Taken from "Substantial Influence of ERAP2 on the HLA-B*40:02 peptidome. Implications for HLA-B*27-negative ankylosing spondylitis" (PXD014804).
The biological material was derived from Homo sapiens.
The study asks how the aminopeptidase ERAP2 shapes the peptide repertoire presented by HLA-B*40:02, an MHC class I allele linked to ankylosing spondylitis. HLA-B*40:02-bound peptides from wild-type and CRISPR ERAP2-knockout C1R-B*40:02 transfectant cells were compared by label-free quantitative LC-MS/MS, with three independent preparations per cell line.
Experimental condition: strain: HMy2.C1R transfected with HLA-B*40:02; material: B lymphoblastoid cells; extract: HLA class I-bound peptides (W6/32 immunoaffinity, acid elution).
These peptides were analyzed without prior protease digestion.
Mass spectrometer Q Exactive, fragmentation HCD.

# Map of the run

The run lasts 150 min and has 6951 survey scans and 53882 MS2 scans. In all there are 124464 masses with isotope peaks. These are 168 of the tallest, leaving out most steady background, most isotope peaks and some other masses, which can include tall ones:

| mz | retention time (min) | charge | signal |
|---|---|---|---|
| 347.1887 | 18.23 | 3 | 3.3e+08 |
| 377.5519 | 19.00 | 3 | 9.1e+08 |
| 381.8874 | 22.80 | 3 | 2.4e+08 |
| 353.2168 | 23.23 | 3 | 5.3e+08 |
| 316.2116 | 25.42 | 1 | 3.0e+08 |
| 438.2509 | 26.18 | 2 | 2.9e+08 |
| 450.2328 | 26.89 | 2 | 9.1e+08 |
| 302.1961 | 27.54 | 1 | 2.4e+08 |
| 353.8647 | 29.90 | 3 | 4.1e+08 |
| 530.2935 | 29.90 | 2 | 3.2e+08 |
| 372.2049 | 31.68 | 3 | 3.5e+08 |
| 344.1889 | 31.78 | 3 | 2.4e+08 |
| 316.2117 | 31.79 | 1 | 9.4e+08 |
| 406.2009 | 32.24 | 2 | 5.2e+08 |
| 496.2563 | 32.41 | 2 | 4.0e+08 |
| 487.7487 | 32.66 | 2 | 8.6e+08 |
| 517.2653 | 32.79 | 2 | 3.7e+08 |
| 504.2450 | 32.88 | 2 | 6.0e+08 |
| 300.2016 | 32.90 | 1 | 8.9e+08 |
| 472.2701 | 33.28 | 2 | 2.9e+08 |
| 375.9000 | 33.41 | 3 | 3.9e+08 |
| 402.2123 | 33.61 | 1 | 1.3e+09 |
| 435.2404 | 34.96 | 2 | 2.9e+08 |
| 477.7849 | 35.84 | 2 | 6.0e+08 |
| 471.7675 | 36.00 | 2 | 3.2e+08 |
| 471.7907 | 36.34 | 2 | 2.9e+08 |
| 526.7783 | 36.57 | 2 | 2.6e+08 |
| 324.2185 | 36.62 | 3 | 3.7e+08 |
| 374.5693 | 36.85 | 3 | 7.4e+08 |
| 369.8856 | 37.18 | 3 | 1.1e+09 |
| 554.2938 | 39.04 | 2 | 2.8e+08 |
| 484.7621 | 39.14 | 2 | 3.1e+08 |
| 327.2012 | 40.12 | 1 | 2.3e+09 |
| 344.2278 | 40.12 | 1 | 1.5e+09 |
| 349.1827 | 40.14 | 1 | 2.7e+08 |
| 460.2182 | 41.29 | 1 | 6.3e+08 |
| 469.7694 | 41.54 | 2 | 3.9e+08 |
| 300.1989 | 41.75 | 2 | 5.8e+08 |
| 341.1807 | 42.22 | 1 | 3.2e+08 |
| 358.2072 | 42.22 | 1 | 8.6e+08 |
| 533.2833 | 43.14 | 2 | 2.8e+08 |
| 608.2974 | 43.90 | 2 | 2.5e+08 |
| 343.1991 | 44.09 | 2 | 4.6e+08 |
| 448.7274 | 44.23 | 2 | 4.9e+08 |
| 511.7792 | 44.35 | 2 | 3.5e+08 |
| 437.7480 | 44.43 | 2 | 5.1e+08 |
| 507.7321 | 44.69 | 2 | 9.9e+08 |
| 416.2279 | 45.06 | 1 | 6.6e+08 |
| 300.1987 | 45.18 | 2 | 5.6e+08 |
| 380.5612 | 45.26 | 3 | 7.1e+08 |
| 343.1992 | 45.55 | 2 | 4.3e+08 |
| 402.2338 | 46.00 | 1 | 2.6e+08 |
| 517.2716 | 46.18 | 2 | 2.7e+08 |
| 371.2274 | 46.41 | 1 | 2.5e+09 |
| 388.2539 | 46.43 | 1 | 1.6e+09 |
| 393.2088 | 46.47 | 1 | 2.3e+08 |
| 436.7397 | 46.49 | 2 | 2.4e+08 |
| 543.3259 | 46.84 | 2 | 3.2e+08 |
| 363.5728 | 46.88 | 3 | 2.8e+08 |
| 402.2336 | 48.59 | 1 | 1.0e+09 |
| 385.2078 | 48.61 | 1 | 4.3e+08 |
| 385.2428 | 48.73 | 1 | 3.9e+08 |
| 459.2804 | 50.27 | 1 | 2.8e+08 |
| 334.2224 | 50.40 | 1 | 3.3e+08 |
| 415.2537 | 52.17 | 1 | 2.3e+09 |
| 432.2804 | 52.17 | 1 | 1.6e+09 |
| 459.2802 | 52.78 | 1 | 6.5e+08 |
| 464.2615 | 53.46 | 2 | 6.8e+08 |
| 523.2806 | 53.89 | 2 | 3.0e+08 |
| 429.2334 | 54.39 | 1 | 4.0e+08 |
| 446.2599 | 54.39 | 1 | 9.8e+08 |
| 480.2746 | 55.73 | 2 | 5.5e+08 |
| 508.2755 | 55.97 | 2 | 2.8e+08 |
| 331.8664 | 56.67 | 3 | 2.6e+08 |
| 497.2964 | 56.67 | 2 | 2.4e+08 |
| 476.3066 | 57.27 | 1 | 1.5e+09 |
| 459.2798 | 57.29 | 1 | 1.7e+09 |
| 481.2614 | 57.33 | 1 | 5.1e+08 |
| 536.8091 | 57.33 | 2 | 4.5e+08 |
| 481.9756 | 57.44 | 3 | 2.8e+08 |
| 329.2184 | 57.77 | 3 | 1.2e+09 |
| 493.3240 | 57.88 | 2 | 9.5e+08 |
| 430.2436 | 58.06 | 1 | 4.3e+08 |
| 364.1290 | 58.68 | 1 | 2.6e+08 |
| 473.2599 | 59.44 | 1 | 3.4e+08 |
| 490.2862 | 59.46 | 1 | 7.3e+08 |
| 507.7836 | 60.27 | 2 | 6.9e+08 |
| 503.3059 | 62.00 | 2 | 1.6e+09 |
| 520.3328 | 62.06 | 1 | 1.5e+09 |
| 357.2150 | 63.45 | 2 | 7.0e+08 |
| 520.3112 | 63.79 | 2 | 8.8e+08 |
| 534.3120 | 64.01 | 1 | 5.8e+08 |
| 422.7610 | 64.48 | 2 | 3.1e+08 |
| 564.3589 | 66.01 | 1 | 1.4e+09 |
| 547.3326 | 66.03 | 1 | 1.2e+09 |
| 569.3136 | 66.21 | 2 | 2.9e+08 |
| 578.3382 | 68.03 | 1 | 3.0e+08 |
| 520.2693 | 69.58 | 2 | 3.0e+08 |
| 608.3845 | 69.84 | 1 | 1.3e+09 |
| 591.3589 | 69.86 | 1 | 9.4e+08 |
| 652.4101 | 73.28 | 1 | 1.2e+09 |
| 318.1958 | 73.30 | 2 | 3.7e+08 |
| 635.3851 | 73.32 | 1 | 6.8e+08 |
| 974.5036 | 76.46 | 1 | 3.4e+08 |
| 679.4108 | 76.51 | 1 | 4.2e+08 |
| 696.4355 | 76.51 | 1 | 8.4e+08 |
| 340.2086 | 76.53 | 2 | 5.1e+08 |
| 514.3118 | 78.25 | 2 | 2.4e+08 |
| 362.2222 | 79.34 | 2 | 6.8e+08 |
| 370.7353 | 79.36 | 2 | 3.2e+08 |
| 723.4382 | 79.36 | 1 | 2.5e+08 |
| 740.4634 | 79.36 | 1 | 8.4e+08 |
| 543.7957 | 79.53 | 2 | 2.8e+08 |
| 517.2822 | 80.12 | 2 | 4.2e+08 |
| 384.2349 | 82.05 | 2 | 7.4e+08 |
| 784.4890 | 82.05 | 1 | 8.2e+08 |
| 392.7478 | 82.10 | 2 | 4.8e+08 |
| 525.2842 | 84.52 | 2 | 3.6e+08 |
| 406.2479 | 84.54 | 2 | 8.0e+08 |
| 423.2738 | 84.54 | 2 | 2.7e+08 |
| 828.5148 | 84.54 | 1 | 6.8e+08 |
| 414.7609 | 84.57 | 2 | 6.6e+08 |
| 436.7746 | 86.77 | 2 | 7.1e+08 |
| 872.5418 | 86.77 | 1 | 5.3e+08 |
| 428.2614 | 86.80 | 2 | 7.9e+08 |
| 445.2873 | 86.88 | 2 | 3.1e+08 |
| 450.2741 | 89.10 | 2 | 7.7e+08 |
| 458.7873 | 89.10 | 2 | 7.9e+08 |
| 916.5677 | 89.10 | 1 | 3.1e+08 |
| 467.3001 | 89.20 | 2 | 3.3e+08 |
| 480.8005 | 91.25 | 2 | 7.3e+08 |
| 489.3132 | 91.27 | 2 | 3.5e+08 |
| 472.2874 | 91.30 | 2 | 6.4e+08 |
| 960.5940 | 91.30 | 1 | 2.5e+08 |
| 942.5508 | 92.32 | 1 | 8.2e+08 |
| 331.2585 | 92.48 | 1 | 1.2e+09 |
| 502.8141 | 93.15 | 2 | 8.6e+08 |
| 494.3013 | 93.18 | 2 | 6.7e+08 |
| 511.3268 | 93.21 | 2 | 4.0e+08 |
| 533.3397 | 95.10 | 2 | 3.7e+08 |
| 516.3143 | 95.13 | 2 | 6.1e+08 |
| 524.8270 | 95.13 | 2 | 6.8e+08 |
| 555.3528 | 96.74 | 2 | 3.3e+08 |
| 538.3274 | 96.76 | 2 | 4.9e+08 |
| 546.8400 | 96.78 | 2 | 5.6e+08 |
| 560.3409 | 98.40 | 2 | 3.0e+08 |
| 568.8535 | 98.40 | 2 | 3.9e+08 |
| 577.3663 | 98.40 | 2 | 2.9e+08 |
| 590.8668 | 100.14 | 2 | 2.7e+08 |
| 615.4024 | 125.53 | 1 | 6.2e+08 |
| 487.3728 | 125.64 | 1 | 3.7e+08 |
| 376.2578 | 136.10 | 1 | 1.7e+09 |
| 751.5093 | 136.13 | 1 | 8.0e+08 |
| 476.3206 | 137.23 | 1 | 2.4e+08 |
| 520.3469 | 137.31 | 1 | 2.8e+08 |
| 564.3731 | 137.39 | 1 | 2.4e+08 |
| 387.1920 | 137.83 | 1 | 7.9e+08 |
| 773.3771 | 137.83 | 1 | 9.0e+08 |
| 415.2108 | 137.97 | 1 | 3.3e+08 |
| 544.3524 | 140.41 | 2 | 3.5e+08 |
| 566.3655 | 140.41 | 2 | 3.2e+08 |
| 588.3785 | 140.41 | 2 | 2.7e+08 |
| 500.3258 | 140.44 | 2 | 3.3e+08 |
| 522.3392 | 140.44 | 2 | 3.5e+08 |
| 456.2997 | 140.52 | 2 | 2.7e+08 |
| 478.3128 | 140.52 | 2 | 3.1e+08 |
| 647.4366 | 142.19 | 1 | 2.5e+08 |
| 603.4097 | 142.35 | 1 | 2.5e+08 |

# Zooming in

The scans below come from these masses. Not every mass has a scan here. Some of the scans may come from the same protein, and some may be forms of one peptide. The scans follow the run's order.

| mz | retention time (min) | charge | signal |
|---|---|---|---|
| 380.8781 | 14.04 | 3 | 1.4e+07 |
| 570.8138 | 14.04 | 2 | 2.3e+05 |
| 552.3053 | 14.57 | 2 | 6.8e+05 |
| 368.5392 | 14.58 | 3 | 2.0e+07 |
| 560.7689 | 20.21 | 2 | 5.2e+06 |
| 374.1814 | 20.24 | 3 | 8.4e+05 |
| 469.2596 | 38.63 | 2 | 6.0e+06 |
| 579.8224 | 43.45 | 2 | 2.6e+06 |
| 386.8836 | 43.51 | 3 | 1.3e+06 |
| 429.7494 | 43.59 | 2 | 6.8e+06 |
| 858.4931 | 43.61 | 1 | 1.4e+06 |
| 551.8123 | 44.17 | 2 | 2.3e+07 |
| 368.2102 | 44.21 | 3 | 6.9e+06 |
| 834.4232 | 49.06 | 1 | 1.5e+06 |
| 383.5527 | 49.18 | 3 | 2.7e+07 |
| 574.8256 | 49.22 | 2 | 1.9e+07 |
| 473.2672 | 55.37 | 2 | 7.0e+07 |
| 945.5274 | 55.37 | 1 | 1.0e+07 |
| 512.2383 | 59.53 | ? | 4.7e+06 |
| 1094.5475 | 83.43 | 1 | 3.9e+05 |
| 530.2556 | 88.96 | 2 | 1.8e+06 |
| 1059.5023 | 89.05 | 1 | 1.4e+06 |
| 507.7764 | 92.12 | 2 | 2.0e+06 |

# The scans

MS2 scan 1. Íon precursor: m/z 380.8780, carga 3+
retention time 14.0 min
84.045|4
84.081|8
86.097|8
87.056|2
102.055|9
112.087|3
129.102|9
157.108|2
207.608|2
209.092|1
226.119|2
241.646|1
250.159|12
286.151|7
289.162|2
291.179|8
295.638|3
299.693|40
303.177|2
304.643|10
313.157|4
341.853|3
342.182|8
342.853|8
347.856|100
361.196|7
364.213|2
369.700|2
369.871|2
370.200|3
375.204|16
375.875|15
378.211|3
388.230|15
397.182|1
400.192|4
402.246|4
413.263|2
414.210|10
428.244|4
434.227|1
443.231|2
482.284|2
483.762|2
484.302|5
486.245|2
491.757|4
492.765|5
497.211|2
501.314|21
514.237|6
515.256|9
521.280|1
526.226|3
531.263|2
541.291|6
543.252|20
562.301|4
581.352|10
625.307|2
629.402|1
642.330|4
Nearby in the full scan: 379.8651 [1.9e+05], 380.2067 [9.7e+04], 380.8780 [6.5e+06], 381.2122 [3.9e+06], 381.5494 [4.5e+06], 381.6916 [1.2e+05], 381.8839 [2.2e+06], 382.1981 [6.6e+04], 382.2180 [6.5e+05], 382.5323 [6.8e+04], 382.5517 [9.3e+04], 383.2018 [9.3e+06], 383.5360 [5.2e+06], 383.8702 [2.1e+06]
Labelled peaks:
299.693  y5 2+
364.213  y6 2+
428.244  y7 2+
492.765  y8 2+
286.151  b2
414.210  b3
207.608  b3 2+
543.252  b4
434.227  b7 2+
413.263  y3-NH3
484.302  y4-NH3
581.352  y5-NH3
291.179  y5-NH3 2+
483.762  y8-H2O 2+
397.182  b3-NH3
526.226  b4-NH3
515.256  a4
375.204  precursor-NH3 3+
84.045  immonium E-H2O
102.055  immonium E
112.087  immonium R-NH3
Leading candidate: REQEPARRV (99%)

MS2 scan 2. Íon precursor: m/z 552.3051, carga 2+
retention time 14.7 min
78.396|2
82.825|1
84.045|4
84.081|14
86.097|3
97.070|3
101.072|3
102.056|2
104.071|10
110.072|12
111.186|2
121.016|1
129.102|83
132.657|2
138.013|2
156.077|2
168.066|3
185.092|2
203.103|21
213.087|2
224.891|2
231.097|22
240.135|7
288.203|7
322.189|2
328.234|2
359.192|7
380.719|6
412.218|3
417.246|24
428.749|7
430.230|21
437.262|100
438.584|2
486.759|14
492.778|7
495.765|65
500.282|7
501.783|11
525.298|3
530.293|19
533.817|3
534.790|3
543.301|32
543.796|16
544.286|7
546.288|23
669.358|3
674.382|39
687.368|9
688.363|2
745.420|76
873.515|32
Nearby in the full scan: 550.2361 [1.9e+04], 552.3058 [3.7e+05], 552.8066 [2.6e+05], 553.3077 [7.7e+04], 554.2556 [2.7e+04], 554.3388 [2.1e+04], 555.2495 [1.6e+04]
Labelled peaks:
288.203  y2
417.246  y3
546.288  y4
674.382  y5
745.420  y6
873.515  y7
437.262  y7 2+
501.783  y8 2+
231.097  b2
359.192  b3
430.230  b4
687.368  b6
486.759  b8 2+
428.749  y7-NH3 2+
492.778  y8-H2O 2+
213.087  b2-H2O
412.218  b4-H2O
669.358  b6-H2O
203.103  a2
543.301  precursor-H2O 2+
543.796  precursor-NH3 2+
328.234  int. KAK
84.045  immonium E-H2O
84.081  immonium K-NH3
86.097  immonium L/I
102.056  immonium E
Leading candidate: TEKAKEERL (99%)

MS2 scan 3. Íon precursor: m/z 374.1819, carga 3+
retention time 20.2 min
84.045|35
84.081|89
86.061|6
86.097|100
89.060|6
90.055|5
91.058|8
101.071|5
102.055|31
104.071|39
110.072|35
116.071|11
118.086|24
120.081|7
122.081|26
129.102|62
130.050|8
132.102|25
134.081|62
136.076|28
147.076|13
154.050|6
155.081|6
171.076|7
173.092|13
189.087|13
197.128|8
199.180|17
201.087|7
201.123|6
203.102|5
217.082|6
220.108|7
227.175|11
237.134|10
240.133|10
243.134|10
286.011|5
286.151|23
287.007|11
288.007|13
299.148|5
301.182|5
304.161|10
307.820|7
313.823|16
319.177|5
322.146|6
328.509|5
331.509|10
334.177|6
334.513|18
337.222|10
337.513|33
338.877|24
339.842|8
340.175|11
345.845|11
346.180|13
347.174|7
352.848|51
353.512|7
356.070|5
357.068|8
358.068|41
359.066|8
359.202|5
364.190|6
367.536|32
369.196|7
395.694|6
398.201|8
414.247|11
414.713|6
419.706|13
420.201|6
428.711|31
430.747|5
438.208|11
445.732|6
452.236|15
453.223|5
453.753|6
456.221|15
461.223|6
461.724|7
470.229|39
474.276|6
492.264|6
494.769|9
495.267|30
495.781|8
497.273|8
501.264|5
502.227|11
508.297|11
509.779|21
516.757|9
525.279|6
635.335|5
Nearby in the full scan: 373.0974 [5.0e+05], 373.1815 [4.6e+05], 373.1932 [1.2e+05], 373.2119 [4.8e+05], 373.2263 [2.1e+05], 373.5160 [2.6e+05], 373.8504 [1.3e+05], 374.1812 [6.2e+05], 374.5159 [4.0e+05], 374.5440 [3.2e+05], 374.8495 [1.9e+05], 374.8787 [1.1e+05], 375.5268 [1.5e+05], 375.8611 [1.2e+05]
Labelled peaks:
118.086  y1
322.146  y8 3+
286.151  b2
414.247  b3
364.190  b6 2+
428.711  b7 2+
502.227  b8 2+
201.123  y2-CH4SO
419.706  b7-H2O 2+
420.201  b7-NH3 2+
352.848  precursor-CH4SO 3+
84.045  immonium E-H2O
84.081  immonium K-NH3
102.055  immonium E
Leading candidate: REKPSEEM(ox)V (90%)

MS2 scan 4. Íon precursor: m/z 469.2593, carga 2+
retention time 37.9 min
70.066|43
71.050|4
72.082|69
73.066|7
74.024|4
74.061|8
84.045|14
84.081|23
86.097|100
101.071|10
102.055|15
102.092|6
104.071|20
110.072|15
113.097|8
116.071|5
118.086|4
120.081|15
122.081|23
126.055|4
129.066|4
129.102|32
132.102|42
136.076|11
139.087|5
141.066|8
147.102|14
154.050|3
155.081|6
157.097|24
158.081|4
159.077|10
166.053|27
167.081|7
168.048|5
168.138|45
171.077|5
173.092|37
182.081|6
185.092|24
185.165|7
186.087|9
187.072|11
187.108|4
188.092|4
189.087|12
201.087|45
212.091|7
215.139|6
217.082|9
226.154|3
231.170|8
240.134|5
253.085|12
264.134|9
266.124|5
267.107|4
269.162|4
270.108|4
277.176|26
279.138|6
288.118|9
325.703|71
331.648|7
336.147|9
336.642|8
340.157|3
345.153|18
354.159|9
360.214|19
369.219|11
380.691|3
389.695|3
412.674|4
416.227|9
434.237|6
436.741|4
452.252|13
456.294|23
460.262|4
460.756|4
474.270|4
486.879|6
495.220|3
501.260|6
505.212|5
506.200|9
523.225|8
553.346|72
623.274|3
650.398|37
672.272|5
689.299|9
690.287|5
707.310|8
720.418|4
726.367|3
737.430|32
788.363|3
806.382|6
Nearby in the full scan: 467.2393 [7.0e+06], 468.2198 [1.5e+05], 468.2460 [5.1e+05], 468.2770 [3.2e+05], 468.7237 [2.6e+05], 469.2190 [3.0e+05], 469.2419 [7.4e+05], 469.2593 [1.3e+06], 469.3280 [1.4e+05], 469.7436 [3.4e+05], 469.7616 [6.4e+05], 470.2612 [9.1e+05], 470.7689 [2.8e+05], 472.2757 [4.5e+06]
Labelled peaks:
132.102  y1
456.294  y4
553.346  y5
277.176  y5 2+
650.398  y6
325.703  y6 2+
737.430  y7
369.219  y7 2+
201.087  b2
288.118  b3
360.214  y7-H2O 2+
270.108  b3-H2O
173.092  a2
157.097  int. SP-CO
167.081  int. SP-H2O
185.092  int. SP
189.087  int. ES-CO
217.082  int. ES
70.066  immonium P
84.045  immonium E-H2O
86.097  immonium L/I
102.055  immonium E
Leading candidate: AESPPPARL (98%)

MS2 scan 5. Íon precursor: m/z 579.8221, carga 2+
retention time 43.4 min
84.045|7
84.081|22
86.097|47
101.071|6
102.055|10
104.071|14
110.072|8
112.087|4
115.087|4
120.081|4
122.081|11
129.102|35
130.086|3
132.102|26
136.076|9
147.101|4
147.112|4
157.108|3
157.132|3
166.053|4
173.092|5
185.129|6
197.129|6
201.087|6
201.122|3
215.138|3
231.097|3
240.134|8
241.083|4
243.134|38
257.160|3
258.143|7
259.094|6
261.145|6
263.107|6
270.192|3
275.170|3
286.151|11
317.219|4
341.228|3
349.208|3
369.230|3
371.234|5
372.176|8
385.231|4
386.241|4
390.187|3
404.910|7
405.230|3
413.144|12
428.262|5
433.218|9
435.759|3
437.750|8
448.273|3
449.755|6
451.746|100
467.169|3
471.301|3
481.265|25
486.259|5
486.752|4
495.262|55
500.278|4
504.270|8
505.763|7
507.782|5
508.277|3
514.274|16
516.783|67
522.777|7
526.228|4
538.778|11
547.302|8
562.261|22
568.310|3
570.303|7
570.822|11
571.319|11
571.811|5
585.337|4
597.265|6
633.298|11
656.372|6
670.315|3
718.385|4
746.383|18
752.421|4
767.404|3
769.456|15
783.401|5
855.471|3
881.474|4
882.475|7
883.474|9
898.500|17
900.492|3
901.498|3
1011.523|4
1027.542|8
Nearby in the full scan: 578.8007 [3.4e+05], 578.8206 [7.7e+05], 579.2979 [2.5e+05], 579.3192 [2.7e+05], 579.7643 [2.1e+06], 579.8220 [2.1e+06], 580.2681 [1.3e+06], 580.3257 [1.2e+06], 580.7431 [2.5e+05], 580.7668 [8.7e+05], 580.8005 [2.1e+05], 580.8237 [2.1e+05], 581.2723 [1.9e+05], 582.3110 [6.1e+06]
Labelled peaks:
132.102  y1
261.145  y2
390.187  y3
901.498  y8
258.143  b2
386.241  b3
585.337  b5
656.372  b6
769.456  b7
385.231  b7 2+
898.500  b8
449.755  b8 2+
1027.542  b9
514.274  b9 2+
243.134  y2-H2O
372.176  y3-H2O
240.134  b2-H2O
568.310  b5-NH3
881.474  b8-NH3
505.763  b9-NH3 2+
570.822  precursor-H2O 2+
84.045  immonium E-H2O
84.081  immonium K-NH3
86.097  immonium L/I
101.071  immonium Q
102.055  immonium E
571.319  precursor-H2O 2+ isotope
Leading candidate: KEKAQALEEL (99%)

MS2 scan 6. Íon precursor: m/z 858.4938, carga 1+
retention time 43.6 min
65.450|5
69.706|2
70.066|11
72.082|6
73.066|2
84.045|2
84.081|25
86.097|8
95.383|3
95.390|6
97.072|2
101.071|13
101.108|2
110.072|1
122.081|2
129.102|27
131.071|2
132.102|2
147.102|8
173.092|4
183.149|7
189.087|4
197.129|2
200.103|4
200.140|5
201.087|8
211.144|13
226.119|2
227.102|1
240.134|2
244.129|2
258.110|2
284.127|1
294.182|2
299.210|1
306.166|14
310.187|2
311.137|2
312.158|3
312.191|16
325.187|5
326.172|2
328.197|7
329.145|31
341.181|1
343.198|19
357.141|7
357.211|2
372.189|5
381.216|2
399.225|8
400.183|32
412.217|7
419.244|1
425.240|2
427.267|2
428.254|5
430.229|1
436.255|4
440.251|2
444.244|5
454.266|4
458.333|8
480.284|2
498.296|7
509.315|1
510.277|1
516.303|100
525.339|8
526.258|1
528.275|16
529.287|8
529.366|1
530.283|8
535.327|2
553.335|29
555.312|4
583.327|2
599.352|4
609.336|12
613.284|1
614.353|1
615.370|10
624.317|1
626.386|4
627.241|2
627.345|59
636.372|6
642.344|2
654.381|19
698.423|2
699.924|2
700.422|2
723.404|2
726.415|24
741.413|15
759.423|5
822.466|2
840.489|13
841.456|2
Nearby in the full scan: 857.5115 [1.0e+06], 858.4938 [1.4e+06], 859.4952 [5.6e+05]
Labelled peaks:
306.166  y3
516.303  y5
615.370  y6
244.129  b2
343.198  b3
440.251  b4
553.335  b5
654.381  b6
741.413  b7
498.296  y5-H2O
535.327  b5-H2O
636.372  b6-H2O
723.404  b7-H2O
101.108  a1
525.339  a5
626.386  a6
840.489  precursor-H2O
294.182  int. PIT-H2O
312.158  int. DVP
312.191  int. PIT
399.225  int. PITS
425.240  int. DVPI
70.066  immonium P
72.082  immonium V
84.081  immonium K-NH3
86.097  immonium L/I
Leading candidate: KDVPITSV (99%)
Probably mixed in: AEQAKVVL/1 at m/z 857.51, with y1 132.102, b2 201.087, b3 329.145, b4 400.183, y4 458.333, b5 528.275, b6 627.345, b7 726.415

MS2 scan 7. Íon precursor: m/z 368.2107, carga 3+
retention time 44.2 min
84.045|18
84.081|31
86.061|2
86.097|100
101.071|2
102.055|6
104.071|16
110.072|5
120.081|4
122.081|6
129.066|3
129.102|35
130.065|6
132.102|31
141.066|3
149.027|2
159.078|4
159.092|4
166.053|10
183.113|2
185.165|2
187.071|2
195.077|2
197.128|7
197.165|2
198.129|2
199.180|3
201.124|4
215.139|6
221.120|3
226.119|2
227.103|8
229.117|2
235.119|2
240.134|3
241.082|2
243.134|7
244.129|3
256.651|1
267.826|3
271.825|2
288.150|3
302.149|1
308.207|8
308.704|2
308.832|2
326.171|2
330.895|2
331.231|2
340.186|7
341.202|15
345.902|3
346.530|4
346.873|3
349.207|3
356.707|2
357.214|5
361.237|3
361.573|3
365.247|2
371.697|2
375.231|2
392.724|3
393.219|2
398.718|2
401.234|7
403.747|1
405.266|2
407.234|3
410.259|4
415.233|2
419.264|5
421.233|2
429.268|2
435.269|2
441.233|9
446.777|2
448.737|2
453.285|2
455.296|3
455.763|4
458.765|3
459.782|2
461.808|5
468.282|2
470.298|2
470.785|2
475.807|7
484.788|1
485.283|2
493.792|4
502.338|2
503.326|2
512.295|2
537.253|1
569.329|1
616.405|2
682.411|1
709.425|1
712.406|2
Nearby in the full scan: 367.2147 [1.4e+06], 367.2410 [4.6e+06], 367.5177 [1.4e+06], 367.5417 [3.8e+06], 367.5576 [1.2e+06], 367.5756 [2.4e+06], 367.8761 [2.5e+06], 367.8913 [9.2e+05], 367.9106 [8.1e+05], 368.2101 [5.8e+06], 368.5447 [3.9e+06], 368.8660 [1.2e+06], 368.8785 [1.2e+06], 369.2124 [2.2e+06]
Labelled peaks:
166.053  y1
244.129  b2
357.214  b3
470.298  b4
215.139  y2-CH4SO
441.233  y4-CH4SO
569.329  y5-CH4SO
682.411  y6-CH4SO
226.119  b2-H2O
227.103  b2-NH3
340.186  b3-NH3
403.747  b7-H2O 2+
468.282  int. LKPE
84.045  immonium E-H2O
84.081  immonium K-NH3
86.097  immonium L/I
102.055  immonium E
Leading candidate: KDILKPEIM(ox) (90%)

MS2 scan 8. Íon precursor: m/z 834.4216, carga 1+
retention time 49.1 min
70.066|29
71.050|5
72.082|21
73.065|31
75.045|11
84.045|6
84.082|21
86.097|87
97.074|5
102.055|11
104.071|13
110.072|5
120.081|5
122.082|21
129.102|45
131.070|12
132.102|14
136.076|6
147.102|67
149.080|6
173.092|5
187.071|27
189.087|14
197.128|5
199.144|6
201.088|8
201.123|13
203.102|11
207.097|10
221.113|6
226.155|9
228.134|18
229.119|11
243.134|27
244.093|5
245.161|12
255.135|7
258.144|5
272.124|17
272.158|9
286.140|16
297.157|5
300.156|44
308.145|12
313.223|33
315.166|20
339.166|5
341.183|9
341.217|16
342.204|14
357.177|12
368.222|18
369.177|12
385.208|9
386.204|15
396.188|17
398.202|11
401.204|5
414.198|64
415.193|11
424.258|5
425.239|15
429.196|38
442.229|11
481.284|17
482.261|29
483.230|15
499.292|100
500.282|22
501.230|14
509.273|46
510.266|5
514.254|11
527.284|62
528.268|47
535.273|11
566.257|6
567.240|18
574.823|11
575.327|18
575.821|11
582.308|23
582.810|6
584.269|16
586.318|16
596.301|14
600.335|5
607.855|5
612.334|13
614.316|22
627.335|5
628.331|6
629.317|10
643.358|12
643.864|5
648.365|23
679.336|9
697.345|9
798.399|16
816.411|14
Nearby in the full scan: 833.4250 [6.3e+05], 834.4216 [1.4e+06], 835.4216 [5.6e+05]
Labelled peaks:
221.113  y2
308.145  y3
535.273  y6
187.071  b2
300.156  b3
357.177  b4
414.198  b5
527.284  b6
614.316  b7
203.102  y2-H2O
339.166  b4-H2O
396.188  b5-H2O
509.273  b6-H2O
596.301  b7-H2O
697.345  b8-H2O
272.158  a3
386.204  a5
586.318  a7
816.411  precursor-H2O
228.134  int. LGG
258.144  int. GIS
315.166  int. GGIS
341.217  int. LGGI
84.045  immonium E-H2O
86.097  immonium L/I
102.055  immonium E
Leading candidate: GELGGISTT (99%)

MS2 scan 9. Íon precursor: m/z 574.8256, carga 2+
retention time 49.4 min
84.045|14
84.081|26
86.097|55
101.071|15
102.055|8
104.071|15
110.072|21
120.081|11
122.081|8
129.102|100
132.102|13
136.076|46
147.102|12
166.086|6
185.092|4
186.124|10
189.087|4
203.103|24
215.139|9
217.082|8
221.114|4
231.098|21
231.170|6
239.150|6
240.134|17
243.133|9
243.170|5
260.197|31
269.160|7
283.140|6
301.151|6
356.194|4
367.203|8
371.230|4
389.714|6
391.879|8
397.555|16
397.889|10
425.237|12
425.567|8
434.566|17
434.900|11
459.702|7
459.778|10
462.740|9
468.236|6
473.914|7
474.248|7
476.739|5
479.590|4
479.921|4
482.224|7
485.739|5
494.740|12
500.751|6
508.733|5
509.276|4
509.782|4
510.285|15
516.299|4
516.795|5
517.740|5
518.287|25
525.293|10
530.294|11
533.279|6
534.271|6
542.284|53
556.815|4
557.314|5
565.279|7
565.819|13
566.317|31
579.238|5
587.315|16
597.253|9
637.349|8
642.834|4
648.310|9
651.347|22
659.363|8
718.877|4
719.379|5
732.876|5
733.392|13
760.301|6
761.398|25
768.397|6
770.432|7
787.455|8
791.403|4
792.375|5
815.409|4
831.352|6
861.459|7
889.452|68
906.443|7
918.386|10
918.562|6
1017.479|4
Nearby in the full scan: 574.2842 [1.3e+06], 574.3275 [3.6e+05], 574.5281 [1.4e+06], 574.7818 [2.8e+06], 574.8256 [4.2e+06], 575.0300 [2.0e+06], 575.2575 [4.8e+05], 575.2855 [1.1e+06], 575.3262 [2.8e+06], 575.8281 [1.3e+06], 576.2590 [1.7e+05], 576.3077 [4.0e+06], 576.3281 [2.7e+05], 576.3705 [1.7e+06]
Labelled peaks:
132.102  y1
260.197  y2
918.562  y7
459.778  y7 2+
231.098  b2
534.271  b4
648.310  b5
761.398  b6
889.452  b7
509.276  b8 2+
243.170  y2-NH3
371.230  y3-NH3
203.103  a2
861.459  a7
565.819  precursor-H2O 2+
566.317  precursor-NH3 2+
356.194  int. NIQ
84.045  immonium E-H2O
84.081  immonium K-NH3
86.097  immonium L/I
101.071  immonium Q
102.055  immonium E
120.081  immonium F
509.782  b8 2+ isotope
Leading candidate: TEFRNIQKL (99%)

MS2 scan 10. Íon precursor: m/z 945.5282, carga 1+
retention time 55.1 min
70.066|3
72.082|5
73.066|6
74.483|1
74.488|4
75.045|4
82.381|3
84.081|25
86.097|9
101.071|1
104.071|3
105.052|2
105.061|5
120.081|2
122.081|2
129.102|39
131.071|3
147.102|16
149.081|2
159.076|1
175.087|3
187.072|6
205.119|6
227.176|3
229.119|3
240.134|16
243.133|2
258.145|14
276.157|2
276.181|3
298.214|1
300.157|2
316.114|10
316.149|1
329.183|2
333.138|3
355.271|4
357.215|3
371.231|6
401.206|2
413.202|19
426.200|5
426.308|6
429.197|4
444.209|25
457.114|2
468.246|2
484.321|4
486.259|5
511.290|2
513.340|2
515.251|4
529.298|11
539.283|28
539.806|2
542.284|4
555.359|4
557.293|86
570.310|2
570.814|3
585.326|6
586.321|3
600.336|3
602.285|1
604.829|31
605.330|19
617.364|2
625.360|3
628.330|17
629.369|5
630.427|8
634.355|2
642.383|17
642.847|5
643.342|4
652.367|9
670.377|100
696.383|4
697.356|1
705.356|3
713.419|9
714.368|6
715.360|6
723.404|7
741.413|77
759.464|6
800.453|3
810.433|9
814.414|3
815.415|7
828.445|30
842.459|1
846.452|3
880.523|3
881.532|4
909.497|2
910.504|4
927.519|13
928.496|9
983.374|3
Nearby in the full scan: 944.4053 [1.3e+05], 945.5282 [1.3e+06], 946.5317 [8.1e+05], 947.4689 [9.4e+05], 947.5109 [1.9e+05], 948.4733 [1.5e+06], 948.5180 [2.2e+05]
Labelled peaks:
205.119  y2
276.157  y3
759.464  y7
187.072  b2
316.114  b3
444.209  b4
557.293  b5
670.377  b6
741.413  b7
828.445  b8
258.145  y3-H2O
371.231  y4-H2O
426.200  b4-H2O
539.283  b5-H2O
652.367  b6-H2O
723.404  b7-H2O
810.433  b8-H2O
159.076  a2
529.298  a5
642.383  a6
713.419  a7
800.453  a8
927.519  precursor-H2O
928.496  precursor-NH3
227.176  int. LI
298.214  int. LIA
355.271  int. KLI
426.308  int. KLIA
72.082  immonium V
84.081  immonium K-NH3
86.097  immonium L/I
Leading candidate: GEEKLIASV (99%)

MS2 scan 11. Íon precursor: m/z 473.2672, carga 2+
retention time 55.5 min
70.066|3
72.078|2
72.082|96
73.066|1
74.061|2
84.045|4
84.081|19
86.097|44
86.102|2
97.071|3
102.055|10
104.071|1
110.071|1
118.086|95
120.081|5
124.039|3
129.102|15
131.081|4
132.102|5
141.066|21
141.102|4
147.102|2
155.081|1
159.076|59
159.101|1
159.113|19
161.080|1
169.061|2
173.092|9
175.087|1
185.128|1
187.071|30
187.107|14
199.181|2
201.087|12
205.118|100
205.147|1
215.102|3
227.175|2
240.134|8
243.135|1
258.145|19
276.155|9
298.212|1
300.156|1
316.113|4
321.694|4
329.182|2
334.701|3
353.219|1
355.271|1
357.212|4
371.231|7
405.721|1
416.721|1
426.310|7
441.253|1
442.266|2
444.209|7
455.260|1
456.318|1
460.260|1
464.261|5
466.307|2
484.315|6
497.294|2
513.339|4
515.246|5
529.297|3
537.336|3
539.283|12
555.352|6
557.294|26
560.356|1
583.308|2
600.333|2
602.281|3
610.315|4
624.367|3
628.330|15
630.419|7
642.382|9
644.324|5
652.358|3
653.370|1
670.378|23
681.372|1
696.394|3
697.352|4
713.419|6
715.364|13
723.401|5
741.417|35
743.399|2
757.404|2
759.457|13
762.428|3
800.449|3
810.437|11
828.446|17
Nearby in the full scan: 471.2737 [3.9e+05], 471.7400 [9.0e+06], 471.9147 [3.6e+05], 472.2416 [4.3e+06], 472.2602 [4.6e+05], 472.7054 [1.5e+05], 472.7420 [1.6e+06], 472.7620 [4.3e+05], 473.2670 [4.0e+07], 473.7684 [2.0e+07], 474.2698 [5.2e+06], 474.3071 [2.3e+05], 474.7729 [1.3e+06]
Same neutral mass as scan 10, in a different charge state and at about the same time. Shared peaks include that scan's b4, b5, b6, b7, b8, y2, y3 and y7.
Labelled peaks:
118.086  y1
205.118  y2
276.155  y3
630.419  y6
759.457  y7
187.071  b2
316.113  b3
444.209  b4
557.294  b5
670.378  b6
741.417  b7
828.446  b8
187.107  y2-H2O
258.145  y3-H2O
371.231  y4-H2O
484.315  y5-H2O
169.061  b2-H2O
539.283  b5-H2O
723.401  b7-H2O
810.437  b8-H2O
405.721  b8-H2O 2+
159.076  a2
529.297  a5
642.382  a6
713.419  a7
800.449  a8
464.261  precursor-H2O 2+
185.128  int. IA
199.181  int. LI-CO
227.175  int. LI
298.212  int. LIA
355.271  int. KLI
426.310  int. KLIA
72.082  immonium V
84.045  immonium E-H2O
84.081  immonium K-NH3
86.097  immonium L/I
102.055  immonium E
Leading candidate: GEEKLIASV (99%)

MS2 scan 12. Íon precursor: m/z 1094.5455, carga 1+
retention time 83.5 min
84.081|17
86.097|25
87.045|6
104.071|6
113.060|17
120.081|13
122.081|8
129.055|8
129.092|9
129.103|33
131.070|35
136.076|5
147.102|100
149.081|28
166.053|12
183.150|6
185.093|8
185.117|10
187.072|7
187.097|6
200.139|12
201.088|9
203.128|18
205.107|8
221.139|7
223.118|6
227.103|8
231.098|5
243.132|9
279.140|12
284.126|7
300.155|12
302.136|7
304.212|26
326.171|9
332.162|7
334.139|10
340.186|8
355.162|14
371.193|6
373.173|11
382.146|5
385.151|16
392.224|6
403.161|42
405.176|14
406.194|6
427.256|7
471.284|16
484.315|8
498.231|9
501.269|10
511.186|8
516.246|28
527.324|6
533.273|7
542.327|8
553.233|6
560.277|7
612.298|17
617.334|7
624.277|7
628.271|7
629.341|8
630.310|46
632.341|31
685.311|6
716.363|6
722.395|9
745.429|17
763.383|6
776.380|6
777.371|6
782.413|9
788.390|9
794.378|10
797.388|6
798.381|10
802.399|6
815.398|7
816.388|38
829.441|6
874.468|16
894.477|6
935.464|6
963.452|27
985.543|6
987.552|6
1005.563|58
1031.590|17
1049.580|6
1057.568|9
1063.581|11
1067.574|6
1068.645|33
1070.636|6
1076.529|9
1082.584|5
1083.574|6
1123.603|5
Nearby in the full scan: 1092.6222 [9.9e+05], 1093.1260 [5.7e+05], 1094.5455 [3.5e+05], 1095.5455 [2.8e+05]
Labelled peaks:
722.395  y5
894.477  y7
201.088  b2
302.136  b3
373.173  b4
501.269  b5
630.310  b6
816.388  b7
963.452  b8
355.162  b4-H2O
612.298  b6-H2O
798.381  b7-H2O
935.464  a8
84.081  immonium K-NH3
86.097  immonium L/I
120.081  immonium F
Leading candidate: AETAKEWFL (90%)

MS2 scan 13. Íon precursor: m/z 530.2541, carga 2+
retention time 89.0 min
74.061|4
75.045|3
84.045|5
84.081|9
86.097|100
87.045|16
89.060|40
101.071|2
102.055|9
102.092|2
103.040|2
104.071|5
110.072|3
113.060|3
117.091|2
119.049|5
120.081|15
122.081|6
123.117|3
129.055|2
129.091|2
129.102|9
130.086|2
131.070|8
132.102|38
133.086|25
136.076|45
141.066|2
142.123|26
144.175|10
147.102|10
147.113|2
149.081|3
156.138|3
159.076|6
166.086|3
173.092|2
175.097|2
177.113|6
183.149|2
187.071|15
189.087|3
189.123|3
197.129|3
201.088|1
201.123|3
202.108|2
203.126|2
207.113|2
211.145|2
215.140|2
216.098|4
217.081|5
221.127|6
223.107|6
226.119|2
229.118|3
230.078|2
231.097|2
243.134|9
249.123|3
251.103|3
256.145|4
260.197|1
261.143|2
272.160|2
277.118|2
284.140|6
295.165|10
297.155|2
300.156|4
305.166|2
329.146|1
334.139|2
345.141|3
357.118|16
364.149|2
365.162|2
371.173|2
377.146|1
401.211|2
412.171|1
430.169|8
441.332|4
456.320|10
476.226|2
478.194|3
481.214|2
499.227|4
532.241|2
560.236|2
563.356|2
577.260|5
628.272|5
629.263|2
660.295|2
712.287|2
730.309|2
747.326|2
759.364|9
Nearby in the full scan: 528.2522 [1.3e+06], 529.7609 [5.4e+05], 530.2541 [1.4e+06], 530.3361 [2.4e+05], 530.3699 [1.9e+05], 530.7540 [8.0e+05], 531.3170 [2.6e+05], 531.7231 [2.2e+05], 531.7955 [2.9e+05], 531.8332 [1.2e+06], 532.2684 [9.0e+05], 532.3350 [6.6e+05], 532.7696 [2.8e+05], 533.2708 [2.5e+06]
Labelled peaks:
132.102  y1
295.165  y2
249.123  b2
364.149  b3
478.194  b4
577.260  b5
560.236  b5-NH3
660.295  b6-H2O
747.326  b7-H2O
74.061  a1
221.127  a2
329.146  int. DNV
377.146  int. FDN
86.097  immonium L/I
120.081  immonium F
136.076  immonium Y
Leading candidate: TFDNVTSYL (85%); alternatively another sequence or form (15%)

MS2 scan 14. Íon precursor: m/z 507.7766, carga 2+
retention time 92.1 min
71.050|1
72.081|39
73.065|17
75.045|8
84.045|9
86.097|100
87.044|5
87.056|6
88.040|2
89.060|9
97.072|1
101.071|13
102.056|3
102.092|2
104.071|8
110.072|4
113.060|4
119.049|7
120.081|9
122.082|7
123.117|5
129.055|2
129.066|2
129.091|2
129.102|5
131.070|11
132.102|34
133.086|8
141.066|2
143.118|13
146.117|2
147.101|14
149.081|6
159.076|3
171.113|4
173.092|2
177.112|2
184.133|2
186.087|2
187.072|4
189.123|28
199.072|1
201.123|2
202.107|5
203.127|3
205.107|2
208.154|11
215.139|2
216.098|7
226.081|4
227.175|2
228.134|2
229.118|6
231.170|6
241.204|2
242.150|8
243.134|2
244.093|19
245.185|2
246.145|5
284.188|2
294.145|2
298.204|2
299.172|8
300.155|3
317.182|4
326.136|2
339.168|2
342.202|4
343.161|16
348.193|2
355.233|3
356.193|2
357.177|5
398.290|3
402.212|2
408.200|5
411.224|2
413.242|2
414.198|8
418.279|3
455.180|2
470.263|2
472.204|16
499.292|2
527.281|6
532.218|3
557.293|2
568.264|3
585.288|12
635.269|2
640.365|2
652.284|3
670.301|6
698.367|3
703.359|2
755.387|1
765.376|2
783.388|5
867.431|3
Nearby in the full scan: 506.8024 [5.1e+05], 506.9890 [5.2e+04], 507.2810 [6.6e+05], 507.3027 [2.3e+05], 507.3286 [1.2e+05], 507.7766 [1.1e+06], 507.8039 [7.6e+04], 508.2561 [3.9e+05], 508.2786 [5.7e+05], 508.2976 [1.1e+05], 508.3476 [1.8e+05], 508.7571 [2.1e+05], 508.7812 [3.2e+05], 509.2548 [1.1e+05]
Labelled peaks:
132.102  y1
189.123  y2
317.182  y3
244.093  b2
343.161  b3
472.204  b4
585.288  b5
698.367  b6
171.113  y2-H2O
299.172  y3-H2O
300.155  y3-NH3
413.242  y4-NH3
226.081  b2-H2O
326.136  b3-NH3
455.180  b4-NH3
568.264  b5-NH3
87.056  a1
216.098  a2
557.293  a5
186.087  int. QG
201.123  int. EV-CO
215.139  int. EI-CO
227.175  int. IL
229.118  int. EV
242.150  int. LQ
243.134  int. EI
342.202  int. VEI
355.233  int. ILQ
72.081  immonium V
84.045  immonium E-H2O
86.097  immonium L/I
101.071  immonium Q
102.056  immonium E
Leading candidate: NEVEILQGL (99%)

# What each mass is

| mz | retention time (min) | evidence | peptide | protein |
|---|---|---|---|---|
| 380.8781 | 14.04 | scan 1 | REQEPARRV | MKI67 |
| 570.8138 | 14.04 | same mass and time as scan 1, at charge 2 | REQEPARRV | MKI67 |
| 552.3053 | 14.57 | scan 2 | TEKAKEERL | INCENP |
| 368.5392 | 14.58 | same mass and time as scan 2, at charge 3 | TEKAKEERL | INCENP |
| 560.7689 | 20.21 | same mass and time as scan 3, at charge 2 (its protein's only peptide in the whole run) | REKPSEEM(ox)V | INTS3 (rests on one peptide) |
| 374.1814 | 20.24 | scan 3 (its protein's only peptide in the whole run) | REKPSEEM(ox)V | INTS3 (rests on one peptide) |
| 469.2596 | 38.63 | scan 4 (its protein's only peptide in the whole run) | AESPPPARL | TRIM72 (rests on one peptide) |
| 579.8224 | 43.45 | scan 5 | KEKAQALEEL | MKI67 |
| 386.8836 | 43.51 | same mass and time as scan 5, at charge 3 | KEKAQALEEL | MKI67 |
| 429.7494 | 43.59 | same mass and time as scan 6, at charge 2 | KDVPITSV | TMEM131 |
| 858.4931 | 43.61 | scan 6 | KDVPITSV | TMEM131 |
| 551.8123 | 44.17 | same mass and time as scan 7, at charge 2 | KDILKPEIM(ox) | EXOSC2 |
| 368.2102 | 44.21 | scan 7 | KDILKPEIM(ox) | EXOSC2 |
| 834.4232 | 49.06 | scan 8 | GELGGISTT | AKAP13 |
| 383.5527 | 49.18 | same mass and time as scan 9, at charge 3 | TEFRNIQKL | MKI67 |
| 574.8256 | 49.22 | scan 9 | TEFRNIQKL | MKI67 |
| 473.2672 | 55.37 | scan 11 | GEEKLIASV | EXOSC2 |
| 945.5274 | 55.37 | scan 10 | GEEKLIASV | EXOSC2 |
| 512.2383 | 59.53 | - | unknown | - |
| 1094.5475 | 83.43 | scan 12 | AETAKEWFL | GPI |
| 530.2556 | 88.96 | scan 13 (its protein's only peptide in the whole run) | TFDNVTSYL | WDR4 (rests on one peptide) |
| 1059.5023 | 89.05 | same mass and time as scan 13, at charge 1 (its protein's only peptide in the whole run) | TFDNVTSYL | WDR4 (rests on one peptide) |
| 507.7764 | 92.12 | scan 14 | NEVEILQGL | AKAP13 |

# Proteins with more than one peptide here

- Scans 1, 5 and 9: 3 peptides of Proliferation marker protein Ki-67 (MKI67, P46013). These scans cover residues 116-124, 879-887 and 1823-1832 of its 3256 residues.
- Scans 7, 10 and 11: 2 peptides of Exosome complex component RRP4 (EXOSC2, Q13868). These scans cover residues 48-56 and 269-277 of its 293 residues.
- Scans 8 and 14: 2 peptides of A-kinase anchor protein 13 (AKAP13, Q12802). These scans cover residues 463-471 and 2426-2434 of its 2813 residues.